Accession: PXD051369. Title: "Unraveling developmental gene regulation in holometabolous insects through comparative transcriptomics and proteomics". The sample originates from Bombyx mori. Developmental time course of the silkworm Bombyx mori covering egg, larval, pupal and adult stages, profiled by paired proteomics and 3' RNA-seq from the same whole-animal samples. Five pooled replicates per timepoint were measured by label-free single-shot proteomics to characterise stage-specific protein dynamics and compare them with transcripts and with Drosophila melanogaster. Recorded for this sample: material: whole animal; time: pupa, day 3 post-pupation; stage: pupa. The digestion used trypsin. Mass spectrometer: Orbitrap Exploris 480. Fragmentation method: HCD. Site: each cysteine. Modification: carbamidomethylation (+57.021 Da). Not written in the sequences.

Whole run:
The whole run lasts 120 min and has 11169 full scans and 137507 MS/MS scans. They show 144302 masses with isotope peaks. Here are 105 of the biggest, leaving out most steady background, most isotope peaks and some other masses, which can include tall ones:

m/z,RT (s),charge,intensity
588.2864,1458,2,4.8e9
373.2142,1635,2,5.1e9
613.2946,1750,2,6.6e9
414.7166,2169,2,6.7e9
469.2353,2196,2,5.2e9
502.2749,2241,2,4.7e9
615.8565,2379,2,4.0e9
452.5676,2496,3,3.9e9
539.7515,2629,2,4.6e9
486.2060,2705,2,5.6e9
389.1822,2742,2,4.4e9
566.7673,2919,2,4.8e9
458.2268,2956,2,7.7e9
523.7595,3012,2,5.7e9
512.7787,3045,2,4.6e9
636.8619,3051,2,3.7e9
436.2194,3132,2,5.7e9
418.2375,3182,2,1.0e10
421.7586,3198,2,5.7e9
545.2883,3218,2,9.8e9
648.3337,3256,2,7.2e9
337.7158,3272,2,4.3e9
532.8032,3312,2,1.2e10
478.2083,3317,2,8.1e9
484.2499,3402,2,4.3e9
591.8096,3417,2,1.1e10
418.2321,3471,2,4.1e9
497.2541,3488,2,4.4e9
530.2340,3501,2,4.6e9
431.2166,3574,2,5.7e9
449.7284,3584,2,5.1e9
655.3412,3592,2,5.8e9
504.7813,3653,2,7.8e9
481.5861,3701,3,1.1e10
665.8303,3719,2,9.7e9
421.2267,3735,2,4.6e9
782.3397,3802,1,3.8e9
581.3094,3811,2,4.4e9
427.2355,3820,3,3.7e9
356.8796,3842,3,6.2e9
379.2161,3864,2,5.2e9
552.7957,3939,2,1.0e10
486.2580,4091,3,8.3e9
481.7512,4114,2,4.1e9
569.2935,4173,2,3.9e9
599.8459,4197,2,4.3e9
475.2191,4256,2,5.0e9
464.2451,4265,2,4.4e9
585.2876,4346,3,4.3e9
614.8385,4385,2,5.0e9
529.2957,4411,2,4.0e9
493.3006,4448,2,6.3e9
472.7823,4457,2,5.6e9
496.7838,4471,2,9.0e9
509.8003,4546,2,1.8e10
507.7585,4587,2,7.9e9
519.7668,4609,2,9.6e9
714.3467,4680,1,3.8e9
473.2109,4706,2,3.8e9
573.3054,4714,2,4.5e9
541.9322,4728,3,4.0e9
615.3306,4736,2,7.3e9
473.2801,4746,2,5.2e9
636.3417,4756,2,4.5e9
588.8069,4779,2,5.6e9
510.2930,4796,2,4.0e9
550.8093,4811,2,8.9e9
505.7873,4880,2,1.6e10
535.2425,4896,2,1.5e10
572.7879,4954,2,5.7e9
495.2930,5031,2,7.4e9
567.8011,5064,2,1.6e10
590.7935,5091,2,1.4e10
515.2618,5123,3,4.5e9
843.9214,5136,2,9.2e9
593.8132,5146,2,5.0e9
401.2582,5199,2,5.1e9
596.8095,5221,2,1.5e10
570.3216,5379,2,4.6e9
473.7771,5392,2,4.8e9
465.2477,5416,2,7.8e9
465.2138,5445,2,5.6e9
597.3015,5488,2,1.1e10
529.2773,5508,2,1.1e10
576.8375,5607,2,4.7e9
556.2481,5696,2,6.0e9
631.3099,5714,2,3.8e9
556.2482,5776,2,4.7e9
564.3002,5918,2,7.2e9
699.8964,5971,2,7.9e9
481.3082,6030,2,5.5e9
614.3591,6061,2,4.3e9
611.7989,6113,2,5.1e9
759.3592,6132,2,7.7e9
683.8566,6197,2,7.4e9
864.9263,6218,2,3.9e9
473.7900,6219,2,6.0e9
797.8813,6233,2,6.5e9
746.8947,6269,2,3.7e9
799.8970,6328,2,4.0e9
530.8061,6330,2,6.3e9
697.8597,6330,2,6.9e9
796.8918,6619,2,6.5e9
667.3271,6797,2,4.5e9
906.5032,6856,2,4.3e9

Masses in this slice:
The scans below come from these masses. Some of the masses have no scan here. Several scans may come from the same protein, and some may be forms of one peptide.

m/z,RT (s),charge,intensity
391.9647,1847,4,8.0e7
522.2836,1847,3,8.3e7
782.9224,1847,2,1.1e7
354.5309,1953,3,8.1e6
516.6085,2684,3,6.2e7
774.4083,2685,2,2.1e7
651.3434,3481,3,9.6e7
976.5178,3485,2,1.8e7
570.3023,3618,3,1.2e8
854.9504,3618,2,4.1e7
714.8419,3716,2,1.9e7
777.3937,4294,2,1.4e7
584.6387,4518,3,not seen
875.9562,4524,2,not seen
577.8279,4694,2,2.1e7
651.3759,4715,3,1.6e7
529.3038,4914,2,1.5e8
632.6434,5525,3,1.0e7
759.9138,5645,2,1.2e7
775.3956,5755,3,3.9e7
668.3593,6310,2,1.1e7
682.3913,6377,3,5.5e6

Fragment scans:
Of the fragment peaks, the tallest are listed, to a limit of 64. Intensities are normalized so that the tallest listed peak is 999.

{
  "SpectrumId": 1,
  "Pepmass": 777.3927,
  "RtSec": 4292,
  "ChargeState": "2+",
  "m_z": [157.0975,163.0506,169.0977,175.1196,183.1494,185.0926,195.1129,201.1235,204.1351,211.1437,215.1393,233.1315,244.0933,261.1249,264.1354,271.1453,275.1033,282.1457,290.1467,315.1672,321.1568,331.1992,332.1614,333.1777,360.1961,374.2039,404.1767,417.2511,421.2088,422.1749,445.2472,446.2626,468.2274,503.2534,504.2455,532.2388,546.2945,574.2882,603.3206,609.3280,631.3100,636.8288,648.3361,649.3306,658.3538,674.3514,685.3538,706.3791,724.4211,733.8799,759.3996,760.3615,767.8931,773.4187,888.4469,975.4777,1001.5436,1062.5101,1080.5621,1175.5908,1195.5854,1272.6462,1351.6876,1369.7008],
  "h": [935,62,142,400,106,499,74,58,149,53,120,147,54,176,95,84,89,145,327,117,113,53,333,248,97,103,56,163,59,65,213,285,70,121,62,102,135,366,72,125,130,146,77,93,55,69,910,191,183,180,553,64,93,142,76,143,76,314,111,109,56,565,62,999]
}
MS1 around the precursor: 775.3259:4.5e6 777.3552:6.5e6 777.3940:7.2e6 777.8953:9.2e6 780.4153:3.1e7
Labelled peaks: 175.12 is y1, 290.15 is y2, 504.25 is y4, 674.35 is y6, 773.42 is y7, 888.45 is y8, 975.48 is y9, 1062.51 is y10, 1175.59 is y11, 1272.65 is y12, 636.83 is y12 2+, 1369.70 is y13, 685.35 is y13 2+, 733.88 is y14 2+, 185.09 is b2, 282.15 is b3, 1351.69 is y13-H2O, 264.14 is b3-H2O, 648.34 is b7-H2O, 157.10 is a2, 183.15 is internal PI-CO, 195.11 is internal PP, 201.12 is internal IS, 211.14 is internal PI
Suggested sequence: SPPPISSDVAVVDDR
Confidence: near certain, 99%
Other possibilities: nothing close

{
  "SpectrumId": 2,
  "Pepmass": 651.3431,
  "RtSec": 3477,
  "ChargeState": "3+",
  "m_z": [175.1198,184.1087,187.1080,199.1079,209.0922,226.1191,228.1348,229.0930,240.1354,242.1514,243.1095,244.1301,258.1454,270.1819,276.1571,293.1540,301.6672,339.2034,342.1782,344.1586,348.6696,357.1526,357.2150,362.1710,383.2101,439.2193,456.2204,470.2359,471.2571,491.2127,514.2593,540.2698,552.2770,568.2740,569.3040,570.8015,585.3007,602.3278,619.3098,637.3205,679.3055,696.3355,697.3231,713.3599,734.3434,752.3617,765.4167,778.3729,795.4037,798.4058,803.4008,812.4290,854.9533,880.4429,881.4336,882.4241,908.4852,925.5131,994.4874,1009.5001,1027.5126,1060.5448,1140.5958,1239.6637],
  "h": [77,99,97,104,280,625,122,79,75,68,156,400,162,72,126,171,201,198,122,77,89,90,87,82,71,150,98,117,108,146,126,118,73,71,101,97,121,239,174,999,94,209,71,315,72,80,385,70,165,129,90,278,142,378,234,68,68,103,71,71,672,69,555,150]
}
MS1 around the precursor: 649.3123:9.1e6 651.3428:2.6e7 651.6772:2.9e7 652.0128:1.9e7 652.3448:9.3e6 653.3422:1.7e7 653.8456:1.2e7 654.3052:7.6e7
Labelled peaks: 276.16 is y2, 439.22 is y3, 540.27 is y4, 637.32 is y5, 765.42 is y6, 383.21 is y6 2+, 880.44 is y7, 1027.51 is y8, 514.26 is y8 2+, 1140.60 is y9, 570.80 is y9 2+, 1239.66 is y10, 798.41 is y13 2+, 854.95 is y14 2+, 244.13 is b2, 357.22 is b3, 471.26 is b4, 585.30 is b5, 293.15 is b5 2+, 713.36 is b6, 812.43 is b7, 925.51 is b8, 258.15 is y2-H2O, 619.31 is y5-H2O, 1009.50 is y8-H2O, 226.12 is b2-H2O, 339.20 is b3-H2O, 568.27 is b5-NH3, 696.34 is b6-NH3, 348.67 is b6-NH3 2+, 795.40 is b7-NH3, 908.49 is b8-NH3, 199.11 is internal PT, 228.13 is internal LN, 229.09 is internal NN, 243.11 is internal NQ, 342.18 is internal LNN, 344.16 is internal PTY-H2O, 357.15 is internal NNQ, 362.17 is internal PTY, 456.22 is internal NNQV, 470.24 is internal LNNQ, 491.21 is internal PTYE
Suggested sequence: DKLNNQVLFDKPTYEK
Confidence: near certain, 99%
Other possibilities: nothing close

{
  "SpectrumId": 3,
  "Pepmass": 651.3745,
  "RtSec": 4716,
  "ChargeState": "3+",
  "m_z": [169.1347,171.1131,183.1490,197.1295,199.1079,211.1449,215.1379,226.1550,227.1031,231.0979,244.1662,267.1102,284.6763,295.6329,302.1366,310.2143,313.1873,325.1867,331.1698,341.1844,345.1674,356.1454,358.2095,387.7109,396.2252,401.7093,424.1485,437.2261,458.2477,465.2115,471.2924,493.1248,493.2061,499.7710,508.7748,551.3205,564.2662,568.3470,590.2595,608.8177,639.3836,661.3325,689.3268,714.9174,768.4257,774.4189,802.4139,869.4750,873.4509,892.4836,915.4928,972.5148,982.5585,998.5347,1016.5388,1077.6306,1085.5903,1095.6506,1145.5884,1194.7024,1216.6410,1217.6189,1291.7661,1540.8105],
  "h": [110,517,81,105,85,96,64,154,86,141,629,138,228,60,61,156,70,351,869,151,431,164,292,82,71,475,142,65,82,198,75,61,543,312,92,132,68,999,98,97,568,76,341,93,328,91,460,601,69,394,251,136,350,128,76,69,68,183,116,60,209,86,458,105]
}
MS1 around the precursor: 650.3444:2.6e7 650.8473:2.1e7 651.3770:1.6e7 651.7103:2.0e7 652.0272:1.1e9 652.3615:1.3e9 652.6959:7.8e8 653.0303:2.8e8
Labelled peaks: no assignments
Suggested sequence: unidentified
A peptide near this m/z would explain some peaks: VAPEEHPVLLTEAPLNPK (3+), giving 171.11 is b2, 244.17 is y2, 358.21 is y3, 471.29 is y4, 568.35 is y5, 639.38 is y6, 768.43 is y7, 869.48 is y8, 972.51 is b9, 982.56 is y9, 1194.70 is y11, 1291.77 is y12

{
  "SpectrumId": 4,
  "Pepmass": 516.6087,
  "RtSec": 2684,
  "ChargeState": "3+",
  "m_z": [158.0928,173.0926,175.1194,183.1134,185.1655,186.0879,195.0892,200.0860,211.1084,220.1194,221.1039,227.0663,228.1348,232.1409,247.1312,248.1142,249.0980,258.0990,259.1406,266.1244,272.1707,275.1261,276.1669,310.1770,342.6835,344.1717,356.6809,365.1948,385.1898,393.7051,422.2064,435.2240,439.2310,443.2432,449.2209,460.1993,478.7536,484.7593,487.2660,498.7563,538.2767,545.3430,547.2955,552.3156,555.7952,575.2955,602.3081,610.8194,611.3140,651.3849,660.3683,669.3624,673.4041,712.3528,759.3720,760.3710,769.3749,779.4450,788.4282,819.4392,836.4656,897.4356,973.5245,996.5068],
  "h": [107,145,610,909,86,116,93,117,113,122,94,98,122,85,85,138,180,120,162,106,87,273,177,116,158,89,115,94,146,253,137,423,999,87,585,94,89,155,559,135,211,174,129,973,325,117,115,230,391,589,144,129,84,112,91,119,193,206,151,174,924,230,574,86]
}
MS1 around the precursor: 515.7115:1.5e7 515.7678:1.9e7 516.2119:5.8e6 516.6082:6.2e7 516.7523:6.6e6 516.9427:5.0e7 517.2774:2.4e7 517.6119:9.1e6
Labelled peaks: 175.12 is y1, 276.17 is y2, 439.23 is y3, 220.12 is y3 2+, 552.32 is y4, 651.38 is y5, 779.45 is y6, 836.47 is y7, 973.52 is y8, 487.27 is y8 2+, 555.80 is y9 2+, 669.36 is y11 2+, 211.11 is b2, 310.18 is b3, 575.30 is b5, 712.35 is b6, 356.68 is b6 2+, 769.37 is b7, 385.19 is b7 2+, 897.44 is b8, 449.22 is b8 2+, 996.51 is b9, 498.76 is b9 2+, 158.09 is y1-NH3, 259.14 is y2-NH3, 422.21 is y3-NH3, 819.44 is y7-NH3, 478.75 is y8-NH3 2+, 610.82 is y10-H2O 2+, 611.31 is y10-NH3 2+, 183.11 is a2, 186.09 is internal GQ, 195.09 is internal HG, 228.13 is internal VQ, 247.13 is internal HH-CO, 266.12 is internal QH, 275.13 is internal HH, 365.19 is internal VQH
Suggested sequence: [Gln->pyro-Glu]-QVVQHHGQVIYTR
Confidence: near certain, 99%
Other possibilities: nothing close

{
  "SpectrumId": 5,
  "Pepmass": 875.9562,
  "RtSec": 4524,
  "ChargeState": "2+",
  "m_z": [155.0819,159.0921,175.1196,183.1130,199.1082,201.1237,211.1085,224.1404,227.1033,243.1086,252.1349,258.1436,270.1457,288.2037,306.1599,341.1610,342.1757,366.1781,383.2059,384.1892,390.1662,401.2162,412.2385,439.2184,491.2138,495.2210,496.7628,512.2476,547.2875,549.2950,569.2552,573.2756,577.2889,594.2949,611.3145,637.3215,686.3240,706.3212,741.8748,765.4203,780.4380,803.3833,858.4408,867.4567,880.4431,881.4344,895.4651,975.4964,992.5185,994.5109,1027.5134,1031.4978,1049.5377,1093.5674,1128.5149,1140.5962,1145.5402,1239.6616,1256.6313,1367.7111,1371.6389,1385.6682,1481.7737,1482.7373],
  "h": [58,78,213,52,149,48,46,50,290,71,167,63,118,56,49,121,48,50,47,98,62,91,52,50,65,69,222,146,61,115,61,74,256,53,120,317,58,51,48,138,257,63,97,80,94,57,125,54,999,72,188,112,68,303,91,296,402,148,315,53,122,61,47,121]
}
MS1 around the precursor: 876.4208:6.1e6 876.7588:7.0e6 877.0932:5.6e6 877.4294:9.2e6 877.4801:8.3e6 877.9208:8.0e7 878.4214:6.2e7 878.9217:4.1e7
Relative to scan 2, this peptide measures about 201.11 Da lighter. The peaks in common include that scan's y3, y5, y6, y7, y8, y9 and y10. Shifted by that mass: scan 2's b4 to 270.15 (b2 here), b5 to 384.19 (b3 here), b6 to 512.25 (b4 here), b7 to 611.31 (b5 here).
Labelled peaks: 439.22 is y3, 637.32 is y5, 765.42 is y6, 880.44 is y7, 1027.51 is y8, 1140.60 is y9, 1239.66 is y10, 1481.77 is y12, 270.15 is b2, 384.19 is b3, 512.25 is b4, 611.31 is b5, 258.14 is y2-H2O, 252.13 is b2-H2O, 366.18 is b3-H2O, 495.22 is b4-NH3, 594.29 is b5-NH3, 342.18 is internal NQV, 491.21 is internal PTYE
Suggested sequence: [Acetyl]-LNNQVLFDKPTYEK
Confidence: likely, 65%
Other possibilities: nothing close

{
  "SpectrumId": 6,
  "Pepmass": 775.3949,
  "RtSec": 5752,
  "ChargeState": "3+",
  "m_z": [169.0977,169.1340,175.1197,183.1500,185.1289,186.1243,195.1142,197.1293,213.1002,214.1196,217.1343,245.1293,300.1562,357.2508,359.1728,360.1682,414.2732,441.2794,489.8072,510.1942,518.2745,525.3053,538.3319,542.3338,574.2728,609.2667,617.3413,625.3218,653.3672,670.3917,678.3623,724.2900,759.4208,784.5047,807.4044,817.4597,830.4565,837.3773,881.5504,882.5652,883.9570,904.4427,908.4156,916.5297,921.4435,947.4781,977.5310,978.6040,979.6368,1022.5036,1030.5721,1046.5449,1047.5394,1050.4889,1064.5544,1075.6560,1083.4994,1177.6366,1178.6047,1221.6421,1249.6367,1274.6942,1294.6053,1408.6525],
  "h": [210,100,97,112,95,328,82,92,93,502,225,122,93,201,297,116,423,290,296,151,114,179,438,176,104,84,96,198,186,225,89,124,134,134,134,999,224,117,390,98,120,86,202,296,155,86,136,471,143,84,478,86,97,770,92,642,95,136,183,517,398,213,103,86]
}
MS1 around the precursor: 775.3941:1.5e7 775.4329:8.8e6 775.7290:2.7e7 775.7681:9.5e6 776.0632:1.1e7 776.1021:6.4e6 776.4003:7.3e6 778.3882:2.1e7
Labelled peaks: 357.25 is y3, 414.27 is y4, 542.33 is y5, 670.39 is y6, 817.46 is y7, 916.53 is y8, 1030.57 is y9, 1177.64 is y10, 1274.69 is y11, 214.12 is b3, 678.36 is b7, 807.40 is b8, 921.44 is b9, 1050.49 is b10, 574.27 is b11 2+, 1294.61 is b12, 1408.65 is b13, 525.31 is y5-NH3, 653.37 is y6-NH3, 186.12 is a3, 185.13 is internal AL, 217.13 is internal PF-CO, 245.13 is internal PF, 300.16 is internal ALD, 359.17 is internal PFN, 510.19 is internal HENE
Suggested sequence: AAALDVHENEPFNVFQQGPLK
Confidence: near certain, 99%
Other possibilities: nothing close
Likely also present: NVSRPYLFSNAPPPPVVAASLK (3+), giving 830.46 is b7, 881.55 is y9, 977.53 is b8, 978.60 is y10, 1064.55 is b9, 1075.66 is y11, 1178.60 is b10, 1249.64 is b11

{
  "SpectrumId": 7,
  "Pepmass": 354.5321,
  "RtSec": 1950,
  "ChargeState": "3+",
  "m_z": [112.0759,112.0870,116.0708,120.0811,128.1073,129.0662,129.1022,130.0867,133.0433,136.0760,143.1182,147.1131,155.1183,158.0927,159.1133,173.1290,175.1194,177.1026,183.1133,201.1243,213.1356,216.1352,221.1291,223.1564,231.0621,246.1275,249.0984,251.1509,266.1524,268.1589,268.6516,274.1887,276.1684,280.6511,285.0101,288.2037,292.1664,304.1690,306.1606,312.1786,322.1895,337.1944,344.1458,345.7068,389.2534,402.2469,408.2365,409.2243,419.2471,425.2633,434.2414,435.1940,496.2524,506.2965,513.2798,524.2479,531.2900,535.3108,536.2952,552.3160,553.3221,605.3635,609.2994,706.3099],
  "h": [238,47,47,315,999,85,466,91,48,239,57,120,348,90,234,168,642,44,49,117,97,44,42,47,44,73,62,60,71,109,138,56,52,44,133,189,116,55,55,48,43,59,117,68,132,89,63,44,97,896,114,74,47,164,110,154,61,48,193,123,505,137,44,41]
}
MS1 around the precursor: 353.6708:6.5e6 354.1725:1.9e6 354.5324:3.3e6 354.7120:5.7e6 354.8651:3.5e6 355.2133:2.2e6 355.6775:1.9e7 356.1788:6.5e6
Labelled peaks: 175.12 is y1, 274.19 is y2, 402.25 is y3, 276.17 is b2, 434.24 is b4, 531.29 is b5, 266.15 is b5 2+, 158.09 is y1-NH3, 306.16 is y5-NH3 2+, 513.28 is b5-H2O, 112.09 is imm(R-NH3), 120.08 is imm(F)
Suggested sequence: KFTGPEQVR
Confidence: very likely, 90%
Other possibilities: nothing close

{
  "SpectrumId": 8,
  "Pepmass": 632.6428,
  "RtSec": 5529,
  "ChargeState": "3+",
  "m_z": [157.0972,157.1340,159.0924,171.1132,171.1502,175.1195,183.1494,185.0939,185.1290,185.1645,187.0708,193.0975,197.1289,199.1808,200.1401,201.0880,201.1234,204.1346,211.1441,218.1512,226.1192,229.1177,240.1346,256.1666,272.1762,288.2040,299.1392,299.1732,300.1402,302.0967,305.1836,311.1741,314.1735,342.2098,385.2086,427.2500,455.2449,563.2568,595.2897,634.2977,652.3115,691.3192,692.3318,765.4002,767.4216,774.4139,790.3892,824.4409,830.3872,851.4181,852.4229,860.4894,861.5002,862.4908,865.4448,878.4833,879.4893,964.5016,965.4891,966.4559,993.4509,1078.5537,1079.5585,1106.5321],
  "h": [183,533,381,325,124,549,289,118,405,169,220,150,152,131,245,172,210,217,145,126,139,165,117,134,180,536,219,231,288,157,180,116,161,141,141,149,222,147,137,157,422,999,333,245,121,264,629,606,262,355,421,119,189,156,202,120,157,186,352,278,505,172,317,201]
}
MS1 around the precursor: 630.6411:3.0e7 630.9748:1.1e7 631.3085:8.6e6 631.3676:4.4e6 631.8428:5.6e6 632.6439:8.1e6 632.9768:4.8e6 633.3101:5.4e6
Labelled peaks: 175.12 is y1, 288.20 is y2, 563.26 is y4, 634.30 is y5, 691.32 is y6, 790.39 is y7, 455.24 is b4, 830.39 is b7, 993.45 is b8, 1106.53 is b9
Suggested sequence: GFLHPDYYIVGACDIR
Confidence: near certain, 99%
Other possibilities: nothing close
Likely also present: ALAELIGPYGMK (2+), giving 185.13 is b2, 256.17 is b3, 385.21 is b4, 595.29 is y5, 652.31 is y6, 765.40 is y7, 878.48 is y8

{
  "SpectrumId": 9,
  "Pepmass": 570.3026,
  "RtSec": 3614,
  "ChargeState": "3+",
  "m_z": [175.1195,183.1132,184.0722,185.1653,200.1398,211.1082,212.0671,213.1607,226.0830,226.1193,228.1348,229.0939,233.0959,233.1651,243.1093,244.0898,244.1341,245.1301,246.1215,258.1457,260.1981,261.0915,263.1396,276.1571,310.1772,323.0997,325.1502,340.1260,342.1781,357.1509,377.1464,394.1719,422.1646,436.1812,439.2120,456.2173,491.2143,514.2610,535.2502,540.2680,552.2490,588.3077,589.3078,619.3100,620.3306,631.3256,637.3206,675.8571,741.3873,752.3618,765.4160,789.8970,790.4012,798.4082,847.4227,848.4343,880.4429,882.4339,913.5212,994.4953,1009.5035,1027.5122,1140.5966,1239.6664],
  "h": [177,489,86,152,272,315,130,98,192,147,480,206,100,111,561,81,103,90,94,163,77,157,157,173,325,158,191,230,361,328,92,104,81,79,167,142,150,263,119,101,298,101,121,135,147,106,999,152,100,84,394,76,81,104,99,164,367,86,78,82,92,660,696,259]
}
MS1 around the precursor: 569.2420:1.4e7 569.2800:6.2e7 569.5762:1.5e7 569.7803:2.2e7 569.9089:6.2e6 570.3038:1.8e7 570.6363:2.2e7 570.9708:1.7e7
Relative to scan 2, the neutral mass is about 243.12 Da lighter. Shared peaks include that scan's y5, y6, y7, y8, y8 2+, y9, y10 and y13 2+. Moved by the same mass: scan 2's b4 to 228.13 (b2 here), b5 to 342.18 (b3 here).
Labelled peaks: 276.16 is y2, 540.27 is y4, 637.32 is y5, 765.42 is y6, 880.44 is y7, 1027.51 is y8, 514.26 is y8 2+, 1140.60 is y9, 1239.67 is y10, 620.33 is y10 2+, 741.39 is y12 2+, 798.41 is y13 2+, 228.13 is b2, 342.18 is b3, 258.15 is y2-H2O, 619.31 is y5-H2O, 1009.50 is y8-H2O, 675.86 is y11-NH3 2+, 789.90 is y13-NH3 2+, 211.11 is b2-NH3, 325.15 is b3-NH3, 200.14 is a2, 185.17 is internal VL-CO, 213.16 is internal VL, 229.09 is internal NN, 243.11 is internal NQ, 357.15 is internal NNQ, 491.21 is internal PTYE, 790.40 is y13-NH3 2+ 13C
Suggested sequence: LNNQVLFDKPTYEK
Confidence: near certain, 99%
Other possibilities: nothing close

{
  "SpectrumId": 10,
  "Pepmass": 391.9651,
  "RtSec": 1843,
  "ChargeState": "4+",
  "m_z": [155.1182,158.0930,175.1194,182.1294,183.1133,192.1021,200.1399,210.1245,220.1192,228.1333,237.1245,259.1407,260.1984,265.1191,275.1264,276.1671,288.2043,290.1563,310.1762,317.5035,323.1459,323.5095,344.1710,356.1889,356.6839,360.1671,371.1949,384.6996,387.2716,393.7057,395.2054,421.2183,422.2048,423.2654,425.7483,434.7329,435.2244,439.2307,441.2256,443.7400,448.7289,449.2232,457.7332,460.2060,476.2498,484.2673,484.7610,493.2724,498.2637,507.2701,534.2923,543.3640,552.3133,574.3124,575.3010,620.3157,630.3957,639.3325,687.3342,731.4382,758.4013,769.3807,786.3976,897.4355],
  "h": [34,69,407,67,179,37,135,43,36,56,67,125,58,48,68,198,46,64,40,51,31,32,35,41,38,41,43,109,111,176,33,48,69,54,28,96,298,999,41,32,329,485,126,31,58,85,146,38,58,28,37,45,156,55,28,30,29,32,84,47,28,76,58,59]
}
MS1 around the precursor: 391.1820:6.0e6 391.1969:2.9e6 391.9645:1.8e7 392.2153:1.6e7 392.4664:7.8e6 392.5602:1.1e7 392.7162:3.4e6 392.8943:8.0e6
Against scan 4, this peptide measures about 17.03 Da heavier. Recurring here: that scan's y1, y2, y3, y3 2+ and y4. Shifted by that mass, divided by the ion's charge: that scan's b2 to 228.13, b7 to 786.40, b7 2+ to 393.71, b8 2+ to 457.73, b9 2+ to 507.27.
Labelled peaks: 175.12 is y1, 276.17 is y2, 439.23 is y3, 220.12 is y3 2+, 552.31 is y4, 228.13 is b2, 786.40 is b7, 393.71 is b7 2+, 457.73 is b8 2+, 507.27 is b9 2+, 158.09 is y1-NH3, 259.14 is y2-NH3, 421.22 is y3-H2O, 422.20 is y3-NH3, 210.12 is b2-H2O, 310.18 is b3-NH3, 574.31 is b5-H2O, 575.30 is b5-NH3, 356.19 is b6-H2O 2+, 356.68 is b6-NH3 2+, 769.38 is b7-NH3, 384.70 is b7-H2O 2+, 897.44 is b8-NH3, 448.73 is b8-H2O 2+, 449.22 is b8-NH3 2+, 498.26 is b9-H2O 2+, 200.14 is a2, 237.12 is internal YT-CO, 265.12 is internal YT, 275.13 is internal HH, 323.15 is internal HGQ, 460.21 is internal QHHG
Suggested sequence: QVVQHHGQVIYTR
Confidence: near certain, 99%
Other possibilities: nothing close

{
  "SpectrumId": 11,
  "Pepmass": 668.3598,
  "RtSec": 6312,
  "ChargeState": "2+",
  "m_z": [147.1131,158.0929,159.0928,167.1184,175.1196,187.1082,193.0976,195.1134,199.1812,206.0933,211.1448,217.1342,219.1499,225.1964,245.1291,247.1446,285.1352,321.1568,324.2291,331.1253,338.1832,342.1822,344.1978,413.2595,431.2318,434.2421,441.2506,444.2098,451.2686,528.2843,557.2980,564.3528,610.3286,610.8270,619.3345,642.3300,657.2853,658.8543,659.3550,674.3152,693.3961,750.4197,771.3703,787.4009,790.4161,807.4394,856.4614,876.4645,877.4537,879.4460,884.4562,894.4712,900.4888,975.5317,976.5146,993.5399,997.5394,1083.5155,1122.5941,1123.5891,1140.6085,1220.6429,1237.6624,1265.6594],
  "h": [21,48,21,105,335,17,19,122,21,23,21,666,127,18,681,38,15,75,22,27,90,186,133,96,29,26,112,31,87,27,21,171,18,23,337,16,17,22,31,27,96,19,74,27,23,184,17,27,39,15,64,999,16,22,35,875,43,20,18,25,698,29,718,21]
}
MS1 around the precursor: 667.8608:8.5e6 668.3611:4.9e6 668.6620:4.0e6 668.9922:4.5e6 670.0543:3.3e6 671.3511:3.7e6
Labelled peaks: no assignments
Suggested sequence: no confident match

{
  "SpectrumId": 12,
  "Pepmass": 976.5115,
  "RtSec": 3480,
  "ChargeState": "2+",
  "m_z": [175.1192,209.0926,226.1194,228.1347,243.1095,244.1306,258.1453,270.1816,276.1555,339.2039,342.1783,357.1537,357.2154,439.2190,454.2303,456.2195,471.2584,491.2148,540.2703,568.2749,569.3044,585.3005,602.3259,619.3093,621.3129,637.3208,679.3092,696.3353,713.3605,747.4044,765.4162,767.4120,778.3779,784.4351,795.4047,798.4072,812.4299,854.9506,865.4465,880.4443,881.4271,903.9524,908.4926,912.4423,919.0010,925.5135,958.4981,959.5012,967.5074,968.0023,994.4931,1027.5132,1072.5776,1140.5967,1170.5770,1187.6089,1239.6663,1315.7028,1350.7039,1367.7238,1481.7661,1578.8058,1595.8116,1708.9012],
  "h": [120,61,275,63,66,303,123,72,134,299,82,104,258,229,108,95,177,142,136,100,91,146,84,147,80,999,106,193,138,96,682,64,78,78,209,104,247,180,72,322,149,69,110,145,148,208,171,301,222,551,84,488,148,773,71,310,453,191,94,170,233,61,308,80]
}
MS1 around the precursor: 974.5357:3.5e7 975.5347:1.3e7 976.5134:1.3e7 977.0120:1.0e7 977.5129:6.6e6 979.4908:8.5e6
Same neutral mass as scan 2, in a different charge state and at about the same time. Shared peaks include that scan's y5, y6, y7, y8, y9, y10, y13 2+ and y14 2+.
Labelled peaks: 276.16 is y2, 439.22 is y3, 540.27 is y4, 637.32 is y5, 765.42 is y6, 880.44 is y7, 1027.51 is y8, 1140.60 is y9, 1239.67 is y10, 1367.72 is y11, 1481.77 is y12, 1595.81 is y13, 798.41 is y13 2+, 1708.90 is y14, 854.95 is y14 2+, 919.00 is y15 2+, 244.13 is b2, 357.22 is b3, 471.26 is b4, 585.30 is b5, 713.36 is b6, 812.43 is b7, 925.51 is b8, 1072.58 is b9, 1187.61 is b10, 1315.70 is b11, 258.15 is y2-H2O, 619.31 is y5-H2O, 747.40 is y6-H2O, 1350.70 is y11-NH3, 226.12 is b2-H2O, 339.20 is b3-H2O, 454.23 is b4-NH3, 568.27 is b5-NH3, 696.34 is b6-NH3, 795.40 is b7-NH3, 908.49 is b8-NH3, 1170.58 is b10-NH3, 784.44 is a7, 967.51 is prec-H2O 2+, 968.00 is prec-NH3 2+, 228.13 is internal LN, 243.11 is internal NQ, 342.18 is internal LNN, 357.15 is internal NNQ, 456.22 is internal NNQV, 491.21 is internal PTYE
Suggested sequence: DKLNNQVLFDKPTYEK
Confidence: near certain, 99%
Other possibilities: nothing close

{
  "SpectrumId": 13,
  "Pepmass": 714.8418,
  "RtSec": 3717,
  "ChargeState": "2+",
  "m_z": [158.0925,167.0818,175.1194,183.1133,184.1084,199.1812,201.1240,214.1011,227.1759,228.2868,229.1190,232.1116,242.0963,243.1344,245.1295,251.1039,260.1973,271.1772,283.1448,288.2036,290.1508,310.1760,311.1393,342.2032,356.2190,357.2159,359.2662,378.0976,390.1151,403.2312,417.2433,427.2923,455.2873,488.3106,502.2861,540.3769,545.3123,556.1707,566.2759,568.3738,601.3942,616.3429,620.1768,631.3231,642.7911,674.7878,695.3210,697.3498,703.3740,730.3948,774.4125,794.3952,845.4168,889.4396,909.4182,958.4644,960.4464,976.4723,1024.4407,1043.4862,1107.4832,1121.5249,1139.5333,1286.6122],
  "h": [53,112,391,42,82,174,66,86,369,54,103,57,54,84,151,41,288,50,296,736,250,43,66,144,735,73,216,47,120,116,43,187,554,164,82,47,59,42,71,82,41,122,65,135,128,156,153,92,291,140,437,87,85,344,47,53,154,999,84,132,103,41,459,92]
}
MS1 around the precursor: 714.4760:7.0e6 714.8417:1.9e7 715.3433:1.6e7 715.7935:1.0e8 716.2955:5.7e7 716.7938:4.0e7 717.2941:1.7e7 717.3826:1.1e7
Labelled peaks: 175.12 is y1, 288.20 is y2, 417.24 is y3, 616.34 is y5, 703.37 is y6, 774.41 is y7, 889.44 is y8, 976.47 is y9, 1139.53 is y10, 1286.61 is y11, 290.15 is b3, 158.09 is y1-NH3, 271.18 is y2-NH3, 958.46 is y9-H2O, 1121.52 is y10-H2O, 243.13 is internal EL, 251.10 is internal YS, 283.14 is internal FY-CO, 311.14 is internal FY
Suggested sequence: AAFYSDASAQELR
Confidence: near certain, 99%
Other possibilities: nothing close

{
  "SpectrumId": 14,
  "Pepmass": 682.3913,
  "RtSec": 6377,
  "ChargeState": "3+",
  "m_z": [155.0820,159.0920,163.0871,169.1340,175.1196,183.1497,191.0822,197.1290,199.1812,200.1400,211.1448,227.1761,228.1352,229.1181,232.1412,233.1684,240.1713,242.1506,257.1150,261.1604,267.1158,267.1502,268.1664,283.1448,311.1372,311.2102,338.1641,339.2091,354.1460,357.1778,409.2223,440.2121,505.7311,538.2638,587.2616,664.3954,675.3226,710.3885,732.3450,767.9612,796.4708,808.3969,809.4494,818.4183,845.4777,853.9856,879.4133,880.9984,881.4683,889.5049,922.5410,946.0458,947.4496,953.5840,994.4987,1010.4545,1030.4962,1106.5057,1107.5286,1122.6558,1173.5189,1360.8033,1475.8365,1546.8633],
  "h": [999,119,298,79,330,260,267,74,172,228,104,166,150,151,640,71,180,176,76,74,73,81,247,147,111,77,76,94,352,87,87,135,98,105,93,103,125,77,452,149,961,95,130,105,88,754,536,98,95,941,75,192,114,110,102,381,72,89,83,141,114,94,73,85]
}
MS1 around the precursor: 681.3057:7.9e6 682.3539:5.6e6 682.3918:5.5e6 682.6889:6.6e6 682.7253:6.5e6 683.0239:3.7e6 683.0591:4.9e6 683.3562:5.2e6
Labelled peaks: 175.12 is y1, 232.14 is y2, 953.58 is y9, 767.96 is y14 2+, 796.47 is y15 2+, 853.99 is y16 2+, 889.50 is y17 2+, 946.05 is y18 2+, 155.08 is b2, 268.17 is b3, 845.48 is y16-NH3 2+, 881.00 is y17-NH3 2+, 240.17 is a3, 183.15 is internal PI-CO, 199.18 is internal LL-CO, 211.14 is internal PI, 227.18 is internal LL, 229.12 is internal LD, 242.15 is internal LQ, 357.18 is internal IAN[Deamidated]G
Suggested sequence: GPIAN[Deamidated]GPLQSRPLVALLDGR
Confidence: very likely, 90%
Other possibilities: nothing close

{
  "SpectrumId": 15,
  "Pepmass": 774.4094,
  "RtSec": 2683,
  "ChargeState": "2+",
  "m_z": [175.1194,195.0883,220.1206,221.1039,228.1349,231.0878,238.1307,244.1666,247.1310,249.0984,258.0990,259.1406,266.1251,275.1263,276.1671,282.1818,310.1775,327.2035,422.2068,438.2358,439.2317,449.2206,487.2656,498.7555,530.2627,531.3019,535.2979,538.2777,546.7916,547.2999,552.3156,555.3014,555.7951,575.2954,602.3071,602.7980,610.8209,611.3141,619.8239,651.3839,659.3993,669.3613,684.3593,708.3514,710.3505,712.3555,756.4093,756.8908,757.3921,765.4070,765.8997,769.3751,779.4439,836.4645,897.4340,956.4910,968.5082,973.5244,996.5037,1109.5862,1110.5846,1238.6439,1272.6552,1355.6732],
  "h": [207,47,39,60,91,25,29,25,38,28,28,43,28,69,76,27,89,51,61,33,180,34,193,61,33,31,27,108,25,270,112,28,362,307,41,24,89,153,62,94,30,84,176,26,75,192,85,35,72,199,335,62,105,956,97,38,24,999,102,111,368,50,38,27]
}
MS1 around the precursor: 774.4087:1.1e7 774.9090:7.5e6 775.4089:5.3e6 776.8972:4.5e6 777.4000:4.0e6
The same neutral mass as scan 4, in a different charge state and at about the same time. The peaks in common include scan 4's y4, y5, y6, y7, y8, y8 2+, y9 2+ and y11 2+.
Labelled peaks: 175.12 is y1, 276.17 is y2, 439.23 is y3, 552.32 is y4, 651.38 is y5, 779.44 is y6, 836.46 is y7, 973.52 is y8, 487.27 is y8 2+, 1110.58 is y9, 555.80 is y9 2+, 1238.64 is y10, 619.82 is y10 2+, 669.36 is y11 2+, 310.18 is b3, 438.24 is b4, 575.30 is b5, 712.36 is b6, 769.38 is b7, 897.43 is b8, 449.22 is b8 2+, 996.50 is b9, 498.76 is b9 2+, 1109.59 is b10, 555.30 is b10 2+, 1272.66 is b11, 259.14 is y2-NH3, 422.21 is y3-NH3, 956.49 is y8-NH3, 610.82 is y10-H2O 2+, 611.31 is y10-NH3 2+, 282.18 is a3, 547.30 is a5, 684.36 is a6, 968.51 is a9, 765.41 is prec-H2O 2+, 765.90 is prec-NH3 2+, 195.09 is internal HG, 228.13 is internal VQ, 238.13 is internal QH-CO, 247.13 is internal HH-CO, 266.13 is internal QH, 275.13 is internal HH, 327.20 is internal VVQ
Suggested sequence: [Gln->pyro-Glu]-QVVQHHGQVIYTR
Confidence: near certain, 99%
Other possibilities: nothing close

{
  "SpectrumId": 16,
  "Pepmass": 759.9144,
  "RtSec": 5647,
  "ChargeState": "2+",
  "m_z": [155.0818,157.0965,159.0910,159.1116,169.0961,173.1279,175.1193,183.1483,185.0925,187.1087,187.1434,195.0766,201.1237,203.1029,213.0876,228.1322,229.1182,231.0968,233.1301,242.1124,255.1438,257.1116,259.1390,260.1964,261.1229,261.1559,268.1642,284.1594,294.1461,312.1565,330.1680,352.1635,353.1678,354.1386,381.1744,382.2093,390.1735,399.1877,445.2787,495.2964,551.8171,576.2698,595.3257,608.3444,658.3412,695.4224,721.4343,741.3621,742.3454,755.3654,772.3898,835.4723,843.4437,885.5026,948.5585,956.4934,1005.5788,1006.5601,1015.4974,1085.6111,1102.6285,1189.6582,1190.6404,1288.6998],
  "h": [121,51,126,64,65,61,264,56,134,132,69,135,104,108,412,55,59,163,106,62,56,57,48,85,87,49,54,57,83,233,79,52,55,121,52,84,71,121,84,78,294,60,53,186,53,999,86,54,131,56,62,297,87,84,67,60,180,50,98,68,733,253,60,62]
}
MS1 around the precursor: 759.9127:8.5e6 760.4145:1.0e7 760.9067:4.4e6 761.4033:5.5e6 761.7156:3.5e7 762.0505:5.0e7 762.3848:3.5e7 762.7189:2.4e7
Labelled peaks: 260.20 is y2, 445.28 is y4, 608.34 is y5, 721.43 is y6, 835.47 is y7, 948.56 is y8, 1005.58 is y9, 1102.63 is y10, 551.82 is y10 2+, 1189.66 is y11, 595.33 is y11 2+, 231.10 is b2, 330.17 is b3, 1085.61 is y10-NH3, 213.09 is b2-H2O, 312.16 is b3-H2O, 399.19 is b4-H2O, 203.10 is a2, 155.08 is internal PG, 157.10 is internal SP-CO, 159.11 is internal VS-CO, 169.10 is internal VS-H2O, 173.13 is internal TV-CO, 185.09 is internal SP, 187.11 is internal VS, 201.12 is internal TV, 242.11 is internal SPG, 268.16 is internal PGI, 284.16 is internal VSP, 382.21 is internal PGIN, 495.30 is internal PGINL
Suggested sequence: ETVSPGINLYNALK
Confidence: near certain, 99%
Other possibilities: nothing close

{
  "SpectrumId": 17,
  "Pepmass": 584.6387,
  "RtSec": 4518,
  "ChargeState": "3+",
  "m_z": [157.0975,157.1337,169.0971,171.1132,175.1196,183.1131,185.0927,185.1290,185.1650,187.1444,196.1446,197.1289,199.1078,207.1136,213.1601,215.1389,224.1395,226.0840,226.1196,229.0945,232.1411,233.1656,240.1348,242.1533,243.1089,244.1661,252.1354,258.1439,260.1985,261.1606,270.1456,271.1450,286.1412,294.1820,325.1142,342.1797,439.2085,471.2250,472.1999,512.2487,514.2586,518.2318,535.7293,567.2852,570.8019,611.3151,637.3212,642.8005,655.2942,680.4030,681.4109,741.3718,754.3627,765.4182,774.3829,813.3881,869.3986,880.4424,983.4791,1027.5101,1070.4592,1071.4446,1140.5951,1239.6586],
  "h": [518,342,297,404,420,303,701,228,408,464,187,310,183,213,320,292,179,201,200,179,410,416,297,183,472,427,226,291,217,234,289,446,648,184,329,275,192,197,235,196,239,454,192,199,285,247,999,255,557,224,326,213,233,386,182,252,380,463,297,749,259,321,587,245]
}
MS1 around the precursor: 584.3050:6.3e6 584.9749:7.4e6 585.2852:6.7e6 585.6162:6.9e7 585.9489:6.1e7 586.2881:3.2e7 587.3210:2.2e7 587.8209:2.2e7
Against scan 9, this peptide measures about 43.01 Da heavier. Shared peaks include scan 9's y5, y6, y7, y8, y8 2+, y9 and y10.
Labelled peaks: 637.32 is y5, 765.42 is y6, 880.44 is y7, 1027.51 is y8, 514.26 is y8 2+, 1140.60 is y9, 570.80 is y9 2+, 1239.66 is y10, 157.10 is b1, 258.14 is y2-H2O, 342.18 is internal NQV
Suggested sequence: [Carbamyl]-LNNQVLFDKPTYEK
Confidence: very likely, 85%
Other possibilities: nothing close

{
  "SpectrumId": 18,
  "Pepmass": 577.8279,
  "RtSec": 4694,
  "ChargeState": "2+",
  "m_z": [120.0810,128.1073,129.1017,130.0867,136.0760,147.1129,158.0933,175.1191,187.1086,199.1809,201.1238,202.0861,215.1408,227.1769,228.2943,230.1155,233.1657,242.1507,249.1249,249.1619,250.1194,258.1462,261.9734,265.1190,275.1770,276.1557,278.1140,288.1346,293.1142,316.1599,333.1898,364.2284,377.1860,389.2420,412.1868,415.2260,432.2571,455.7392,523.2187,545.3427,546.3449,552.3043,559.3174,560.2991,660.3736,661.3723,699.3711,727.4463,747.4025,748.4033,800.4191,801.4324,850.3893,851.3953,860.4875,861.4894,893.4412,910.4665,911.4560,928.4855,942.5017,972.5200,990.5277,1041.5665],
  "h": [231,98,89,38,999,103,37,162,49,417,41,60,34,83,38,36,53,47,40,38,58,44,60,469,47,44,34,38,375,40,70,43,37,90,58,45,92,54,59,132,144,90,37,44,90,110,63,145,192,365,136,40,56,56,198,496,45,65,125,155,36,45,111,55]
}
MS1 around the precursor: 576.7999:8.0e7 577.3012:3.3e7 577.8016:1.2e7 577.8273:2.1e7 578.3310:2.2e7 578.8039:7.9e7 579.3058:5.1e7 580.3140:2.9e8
Labelled peaks: 147.11 is y1, 276.16 is y2, 389.24 is y3, 552.30 is y4, 699.37 is y5, 800.42 is y6, 928.49 is y7, 1041.57 is y8, 227.18 is b2, 129.10 is y1-H2O, 130.09 is y1-NH3, 258.15 is y2-H2O, 910.47 is y7-H2O, 911.46 is y7-NH3, 455.74 is y7-H2O 2+, 748.40 is b6-H2O, 861.49 is b7-H2O, 990.53 is b8-H2O, 199.18 is a2, 230.12 is internal QT, 242.15 is internal IQ, 249.12 is internal TF, 377.19 is internal QTF, 412.19 is internal TFY, 120.08 is imm(F), 136.08 is imm(Y)
Suggested sequence: IIQTFYLEK
Confidence: near certain, 99%
Other possibilities: nothing close

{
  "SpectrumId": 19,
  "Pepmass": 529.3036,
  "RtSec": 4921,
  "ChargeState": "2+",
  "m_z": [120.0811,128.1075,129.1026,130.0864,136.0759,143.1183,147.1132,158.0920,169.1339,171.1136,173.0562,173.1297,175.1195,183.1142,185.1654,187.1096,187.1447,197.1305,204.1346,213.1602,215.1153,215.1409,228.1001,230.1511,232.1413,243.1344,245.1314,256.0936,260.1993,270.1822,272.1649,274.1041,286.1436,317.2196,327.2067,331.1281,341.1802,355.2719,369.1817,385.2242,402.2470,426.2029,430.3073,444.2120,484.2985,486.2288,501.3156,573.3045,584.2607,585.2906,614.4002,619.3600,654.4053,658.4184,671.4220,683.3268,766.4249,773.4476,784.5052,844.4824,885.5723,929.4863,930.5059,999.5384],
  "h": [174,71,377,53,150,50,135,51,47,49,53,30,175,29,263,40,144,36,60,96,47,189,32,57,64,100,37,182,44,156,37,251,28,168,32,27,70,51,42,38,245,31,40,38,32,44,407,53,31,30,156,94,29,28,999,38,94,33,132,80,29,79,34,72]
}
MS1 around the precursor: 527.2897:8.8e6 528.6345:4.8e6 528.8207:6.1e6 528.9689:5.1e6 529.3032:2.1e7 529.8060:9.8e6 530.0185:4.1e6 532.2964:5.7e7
Labelled peaks: 175.12 is y1, 232.14 is y2, 402.25 is y4, 501.32 is y5, 614.40 is y6, 671.42 is y7, 784.51 is y8, 173.06 is b2, 274.10 is b3, 444.21 is b5, 158.09 is y1-NH3, 215.12 is y2-NH3, 385.22 is y4-NH3, 256.09 is b3-H2O, 369.18 is b4-H2O, 426.20 is b5-H2O, 143.12 is internal LG-CO, 171.11 is internal LG, 185.17 is internal IV-CO, 187.14 is internal TL-CO, 197.13 is internal TL-H2O, 213.16 is internal IV, 215.14 is internal TL, 270.18 is internal GIV
Suggested sequence: GDTLGIVGLGR
Confidence: near certain, 99%
Other possibilities: nothing close
Likely also present: LELTKPEDIEVLGK (3+), giving 147.11 is y1, 204.13 is y2, 243.13 is b2, 317.22 is y3, 658.42 is y6, 773.45 is y7, 999.54 is y9

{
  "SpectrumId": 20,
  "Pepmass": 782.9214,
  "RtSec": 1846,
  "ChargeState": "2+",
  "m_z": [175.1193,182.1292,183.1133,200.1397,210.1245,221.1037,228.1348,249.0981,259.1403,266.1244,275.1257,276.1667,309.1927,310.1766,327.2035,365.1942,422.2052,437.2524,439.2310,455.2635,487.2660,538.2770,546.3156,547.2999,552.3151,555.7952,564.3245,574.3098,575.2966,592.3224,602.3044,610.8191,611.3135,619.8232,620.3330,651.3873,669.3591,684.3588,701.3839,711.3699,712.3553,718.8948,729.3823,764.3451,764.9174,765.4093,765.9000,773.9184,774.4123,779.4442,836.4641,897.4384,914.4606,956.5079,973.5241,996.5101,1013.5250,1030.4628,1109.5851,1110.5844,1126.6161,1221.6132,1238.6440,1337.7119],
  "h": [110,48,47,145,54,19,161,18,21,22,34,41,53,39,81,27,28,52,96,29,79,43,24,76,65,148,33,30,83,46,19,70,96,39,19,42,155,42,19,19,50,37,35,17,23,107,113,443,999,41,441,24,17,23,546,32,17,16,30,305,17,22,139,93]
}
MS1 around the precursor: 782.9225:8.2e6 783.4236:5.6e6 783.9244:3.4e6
Same neutral mass as scan 10, at another charge and at about the same time. Shared peaks include that scan's b2, y1, y2, y3 and y4.
Labelled peaks: 175.12 is y1, 276.17 is y2, 439.23 is y3, 552.32 is y4, 651.39 is y5, 779.44 is y6, 836.46 is y7, 973.52 is y8, 487.27 is y8 2+, 1110.58 is y9, 555.80 is y9 2+, 1238.64 is y10, 619.82 is y10 2+, 1337.71 is y11, 669.36 is y11 2+, 718.89 is y12 2+, 228.13 is b2, 327.20 is b3, 455.26 is b4, 592.32 is b5, 729.38 is b6, 365.19 is b6 2+, 914.46 is b8, 1013.53 is b9, 1126.62 is b10, 259.14 is y2-NH3, 422.21 is y3-NH3, 1221.61 is y10-NH3, 610.82 is y10-H2O 2+, 611.31 is y10-NH3 2+, 210.12 is b2-H2O, 309.19 is b3-H2O, 310.18 is b3-NH3, 437.25 is b4-H2O, 574.31 is b5-H2O, 575.30 is b5-NH3, 711.37 is b6-H2O, 712.36 is b6-NH3, 897.44 is b8-NH3, 996.51 is b9-NH3, 1109.59 is b10-NH3, 200.14 is a2, 564.32 is a5, 701.38 is a6, 773.92 is prec-H2O 2+, 774.41 is prec-NH3 2+, 266.12 is internal QH, 275.13 is internal HH
Suggested sequence: QVVQHHGQVIYTR
Confidence: near certain, 99%
Other possibilities: nothing close

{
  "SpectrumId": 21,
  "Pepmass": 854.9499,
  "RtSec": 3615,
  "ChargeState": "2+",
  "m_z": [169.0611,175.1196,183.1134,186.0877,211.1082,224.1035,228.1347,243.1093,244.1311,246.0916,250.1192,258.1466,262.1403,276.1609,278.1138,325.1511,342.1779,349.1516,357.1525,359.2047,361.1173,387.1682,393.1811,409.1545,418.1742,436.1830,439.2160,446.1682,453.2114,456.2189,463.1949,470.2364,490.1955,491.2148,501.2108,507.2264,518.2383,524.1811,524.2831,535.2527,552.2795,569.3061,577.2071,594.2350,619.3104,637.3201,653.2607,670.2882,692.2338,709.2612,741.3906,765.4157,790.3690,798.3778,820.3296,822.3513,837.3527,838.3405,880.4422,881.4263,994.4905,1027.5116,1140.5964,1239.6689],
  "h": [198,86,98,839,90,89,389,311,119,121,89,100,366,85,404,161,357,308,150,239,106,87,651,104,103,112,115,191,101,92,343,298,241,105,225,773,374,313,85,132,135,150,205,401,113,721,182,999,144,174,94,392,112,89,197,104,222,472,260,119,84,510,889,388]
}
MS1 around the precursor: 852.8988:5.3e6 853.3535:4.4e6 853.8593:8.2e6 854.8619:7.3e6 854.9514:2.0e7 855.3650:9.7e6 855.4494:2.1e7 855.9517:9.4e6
The same neutral mass as scan 9, in a different charge state and at about the same time. The peaks in common include scan 9's b3, y5, y6, y7, y8, y9, y10 and y12 2+.
Labelled peaks: 439.22 is y3, 637.32 is y5, 765.42 is y6, 880.44 is y7, 1027.51 is y8, 1140.60 is y9, 1239.67 is y10, 741.39 is y12 2+, 228.13 is b2, 342.18 is b3, 470.24 is b4, 569.31 is b5, 258.15 is y2-H2O, 619.31 is y5-H2O, 211.11 is b2-NH3, 325.15 is b3-NH3, 453.21 is b4-NH3, 552.28 is b5-NH3, 357.15 is internal NNQ, 456.22 is internal NNQV, 491.21 is internal PTYE
Suggested sequence: LNNQVLFDKPTYEK
Confidence: near certain, 99%
Other possibilities: nothing close

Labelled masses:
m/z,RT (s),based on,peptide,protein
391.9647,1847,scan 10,QVVQHHGQVIYTR,RpS25
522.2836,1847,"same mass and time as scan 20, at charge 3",QVVQHHGQVIYTR,RpS25
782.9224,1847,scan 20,QVVQHHGQVIYTR,RpS25
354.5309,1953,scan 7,KFTGPEQVR,C-terminal-binding protein (A0A8R2C6E3)
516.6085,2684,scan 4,[Gln->pyro-Glu]-QVVQHHGQVIYTR,RpS25
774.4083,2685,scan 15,[Gln->pyro-Glu]-QVVQHHGQVIYTR,RpS25
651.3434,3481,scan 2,DKLNNQVLFDKPTYEK,RpS25
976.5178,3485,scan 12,DKLNNQVLFDKPTYEK,RpS25
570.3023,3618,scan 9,LNNQVLFDKPTYEK,RpS25
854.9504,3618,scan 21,LNNQVLFDKPTYEK,RpS25
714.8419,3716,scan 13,AAFYSDASAQELR,C-terminal-binding protein (A0A8R2C6E3)
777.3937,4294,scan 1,SPPPISSDVAVVDDR,Peptidoglycan recognition protein (A0A8R2QVR9)
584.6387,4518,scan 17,[Carbamyl]-LNNQVLFDKPTYEK,RpS25
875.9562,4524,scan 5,[Acetyl]-LNNQVLFDKPTYEK (uncertain),"RpS25, if the peptide is right"
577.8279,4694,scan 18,IIQTFYLEK,Peptidoglycan recognition protein (A0A8R2QVR9)
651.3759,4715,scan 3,unassigned,-
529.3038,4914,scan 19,GDTLGIVGLGR,C-terminal-binding protein (A0A8R2C6E3)
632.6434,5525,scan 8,GFLHPDYYIVGACDIR,Peptidoglycan recognition protein (A0A8R2QVR9)
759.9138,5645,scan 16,ETVSPGINLYNALK,Peptidoglycan recognition protein (A0A8R2QVR9)
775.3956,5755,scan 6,AAALDVHENEPFNVFQQGPLK,C-terminal-binding protein (A0A8R2C6E3)
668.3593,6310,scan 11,unassigned,-
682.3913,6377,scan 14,GPIAN[Deamidated]GPLQSRPLVALLDGR,C-terminal-binding protein (A0A8R2C6E3)

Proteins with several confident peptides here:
- Scans 1, 8, 16 and 18: 4 peptides of Peptidoglycan recognition protein (A0A8R2QVR9). These scans cover residues 15-29, 180-188 and 258-287 of its 314 residues.
- Scans 2, 4, 9, 10, 12, 15, 17, 20 and 21: 3 peptides of 40S ribosomal protein S25 (RpS25, Q5UAL8). These scans cover residues 41-56 and 98-110 of its 119 residues. Scan 5 may belong here too.
- Scans 6, 7, 13, 14 and 19: 5 peptides of C-terminal-binding protein (A0A8R2C6E3). These scans cover residues 18-37, 156-164, 175-185, 287-307 and 318-330 of its 455 residues.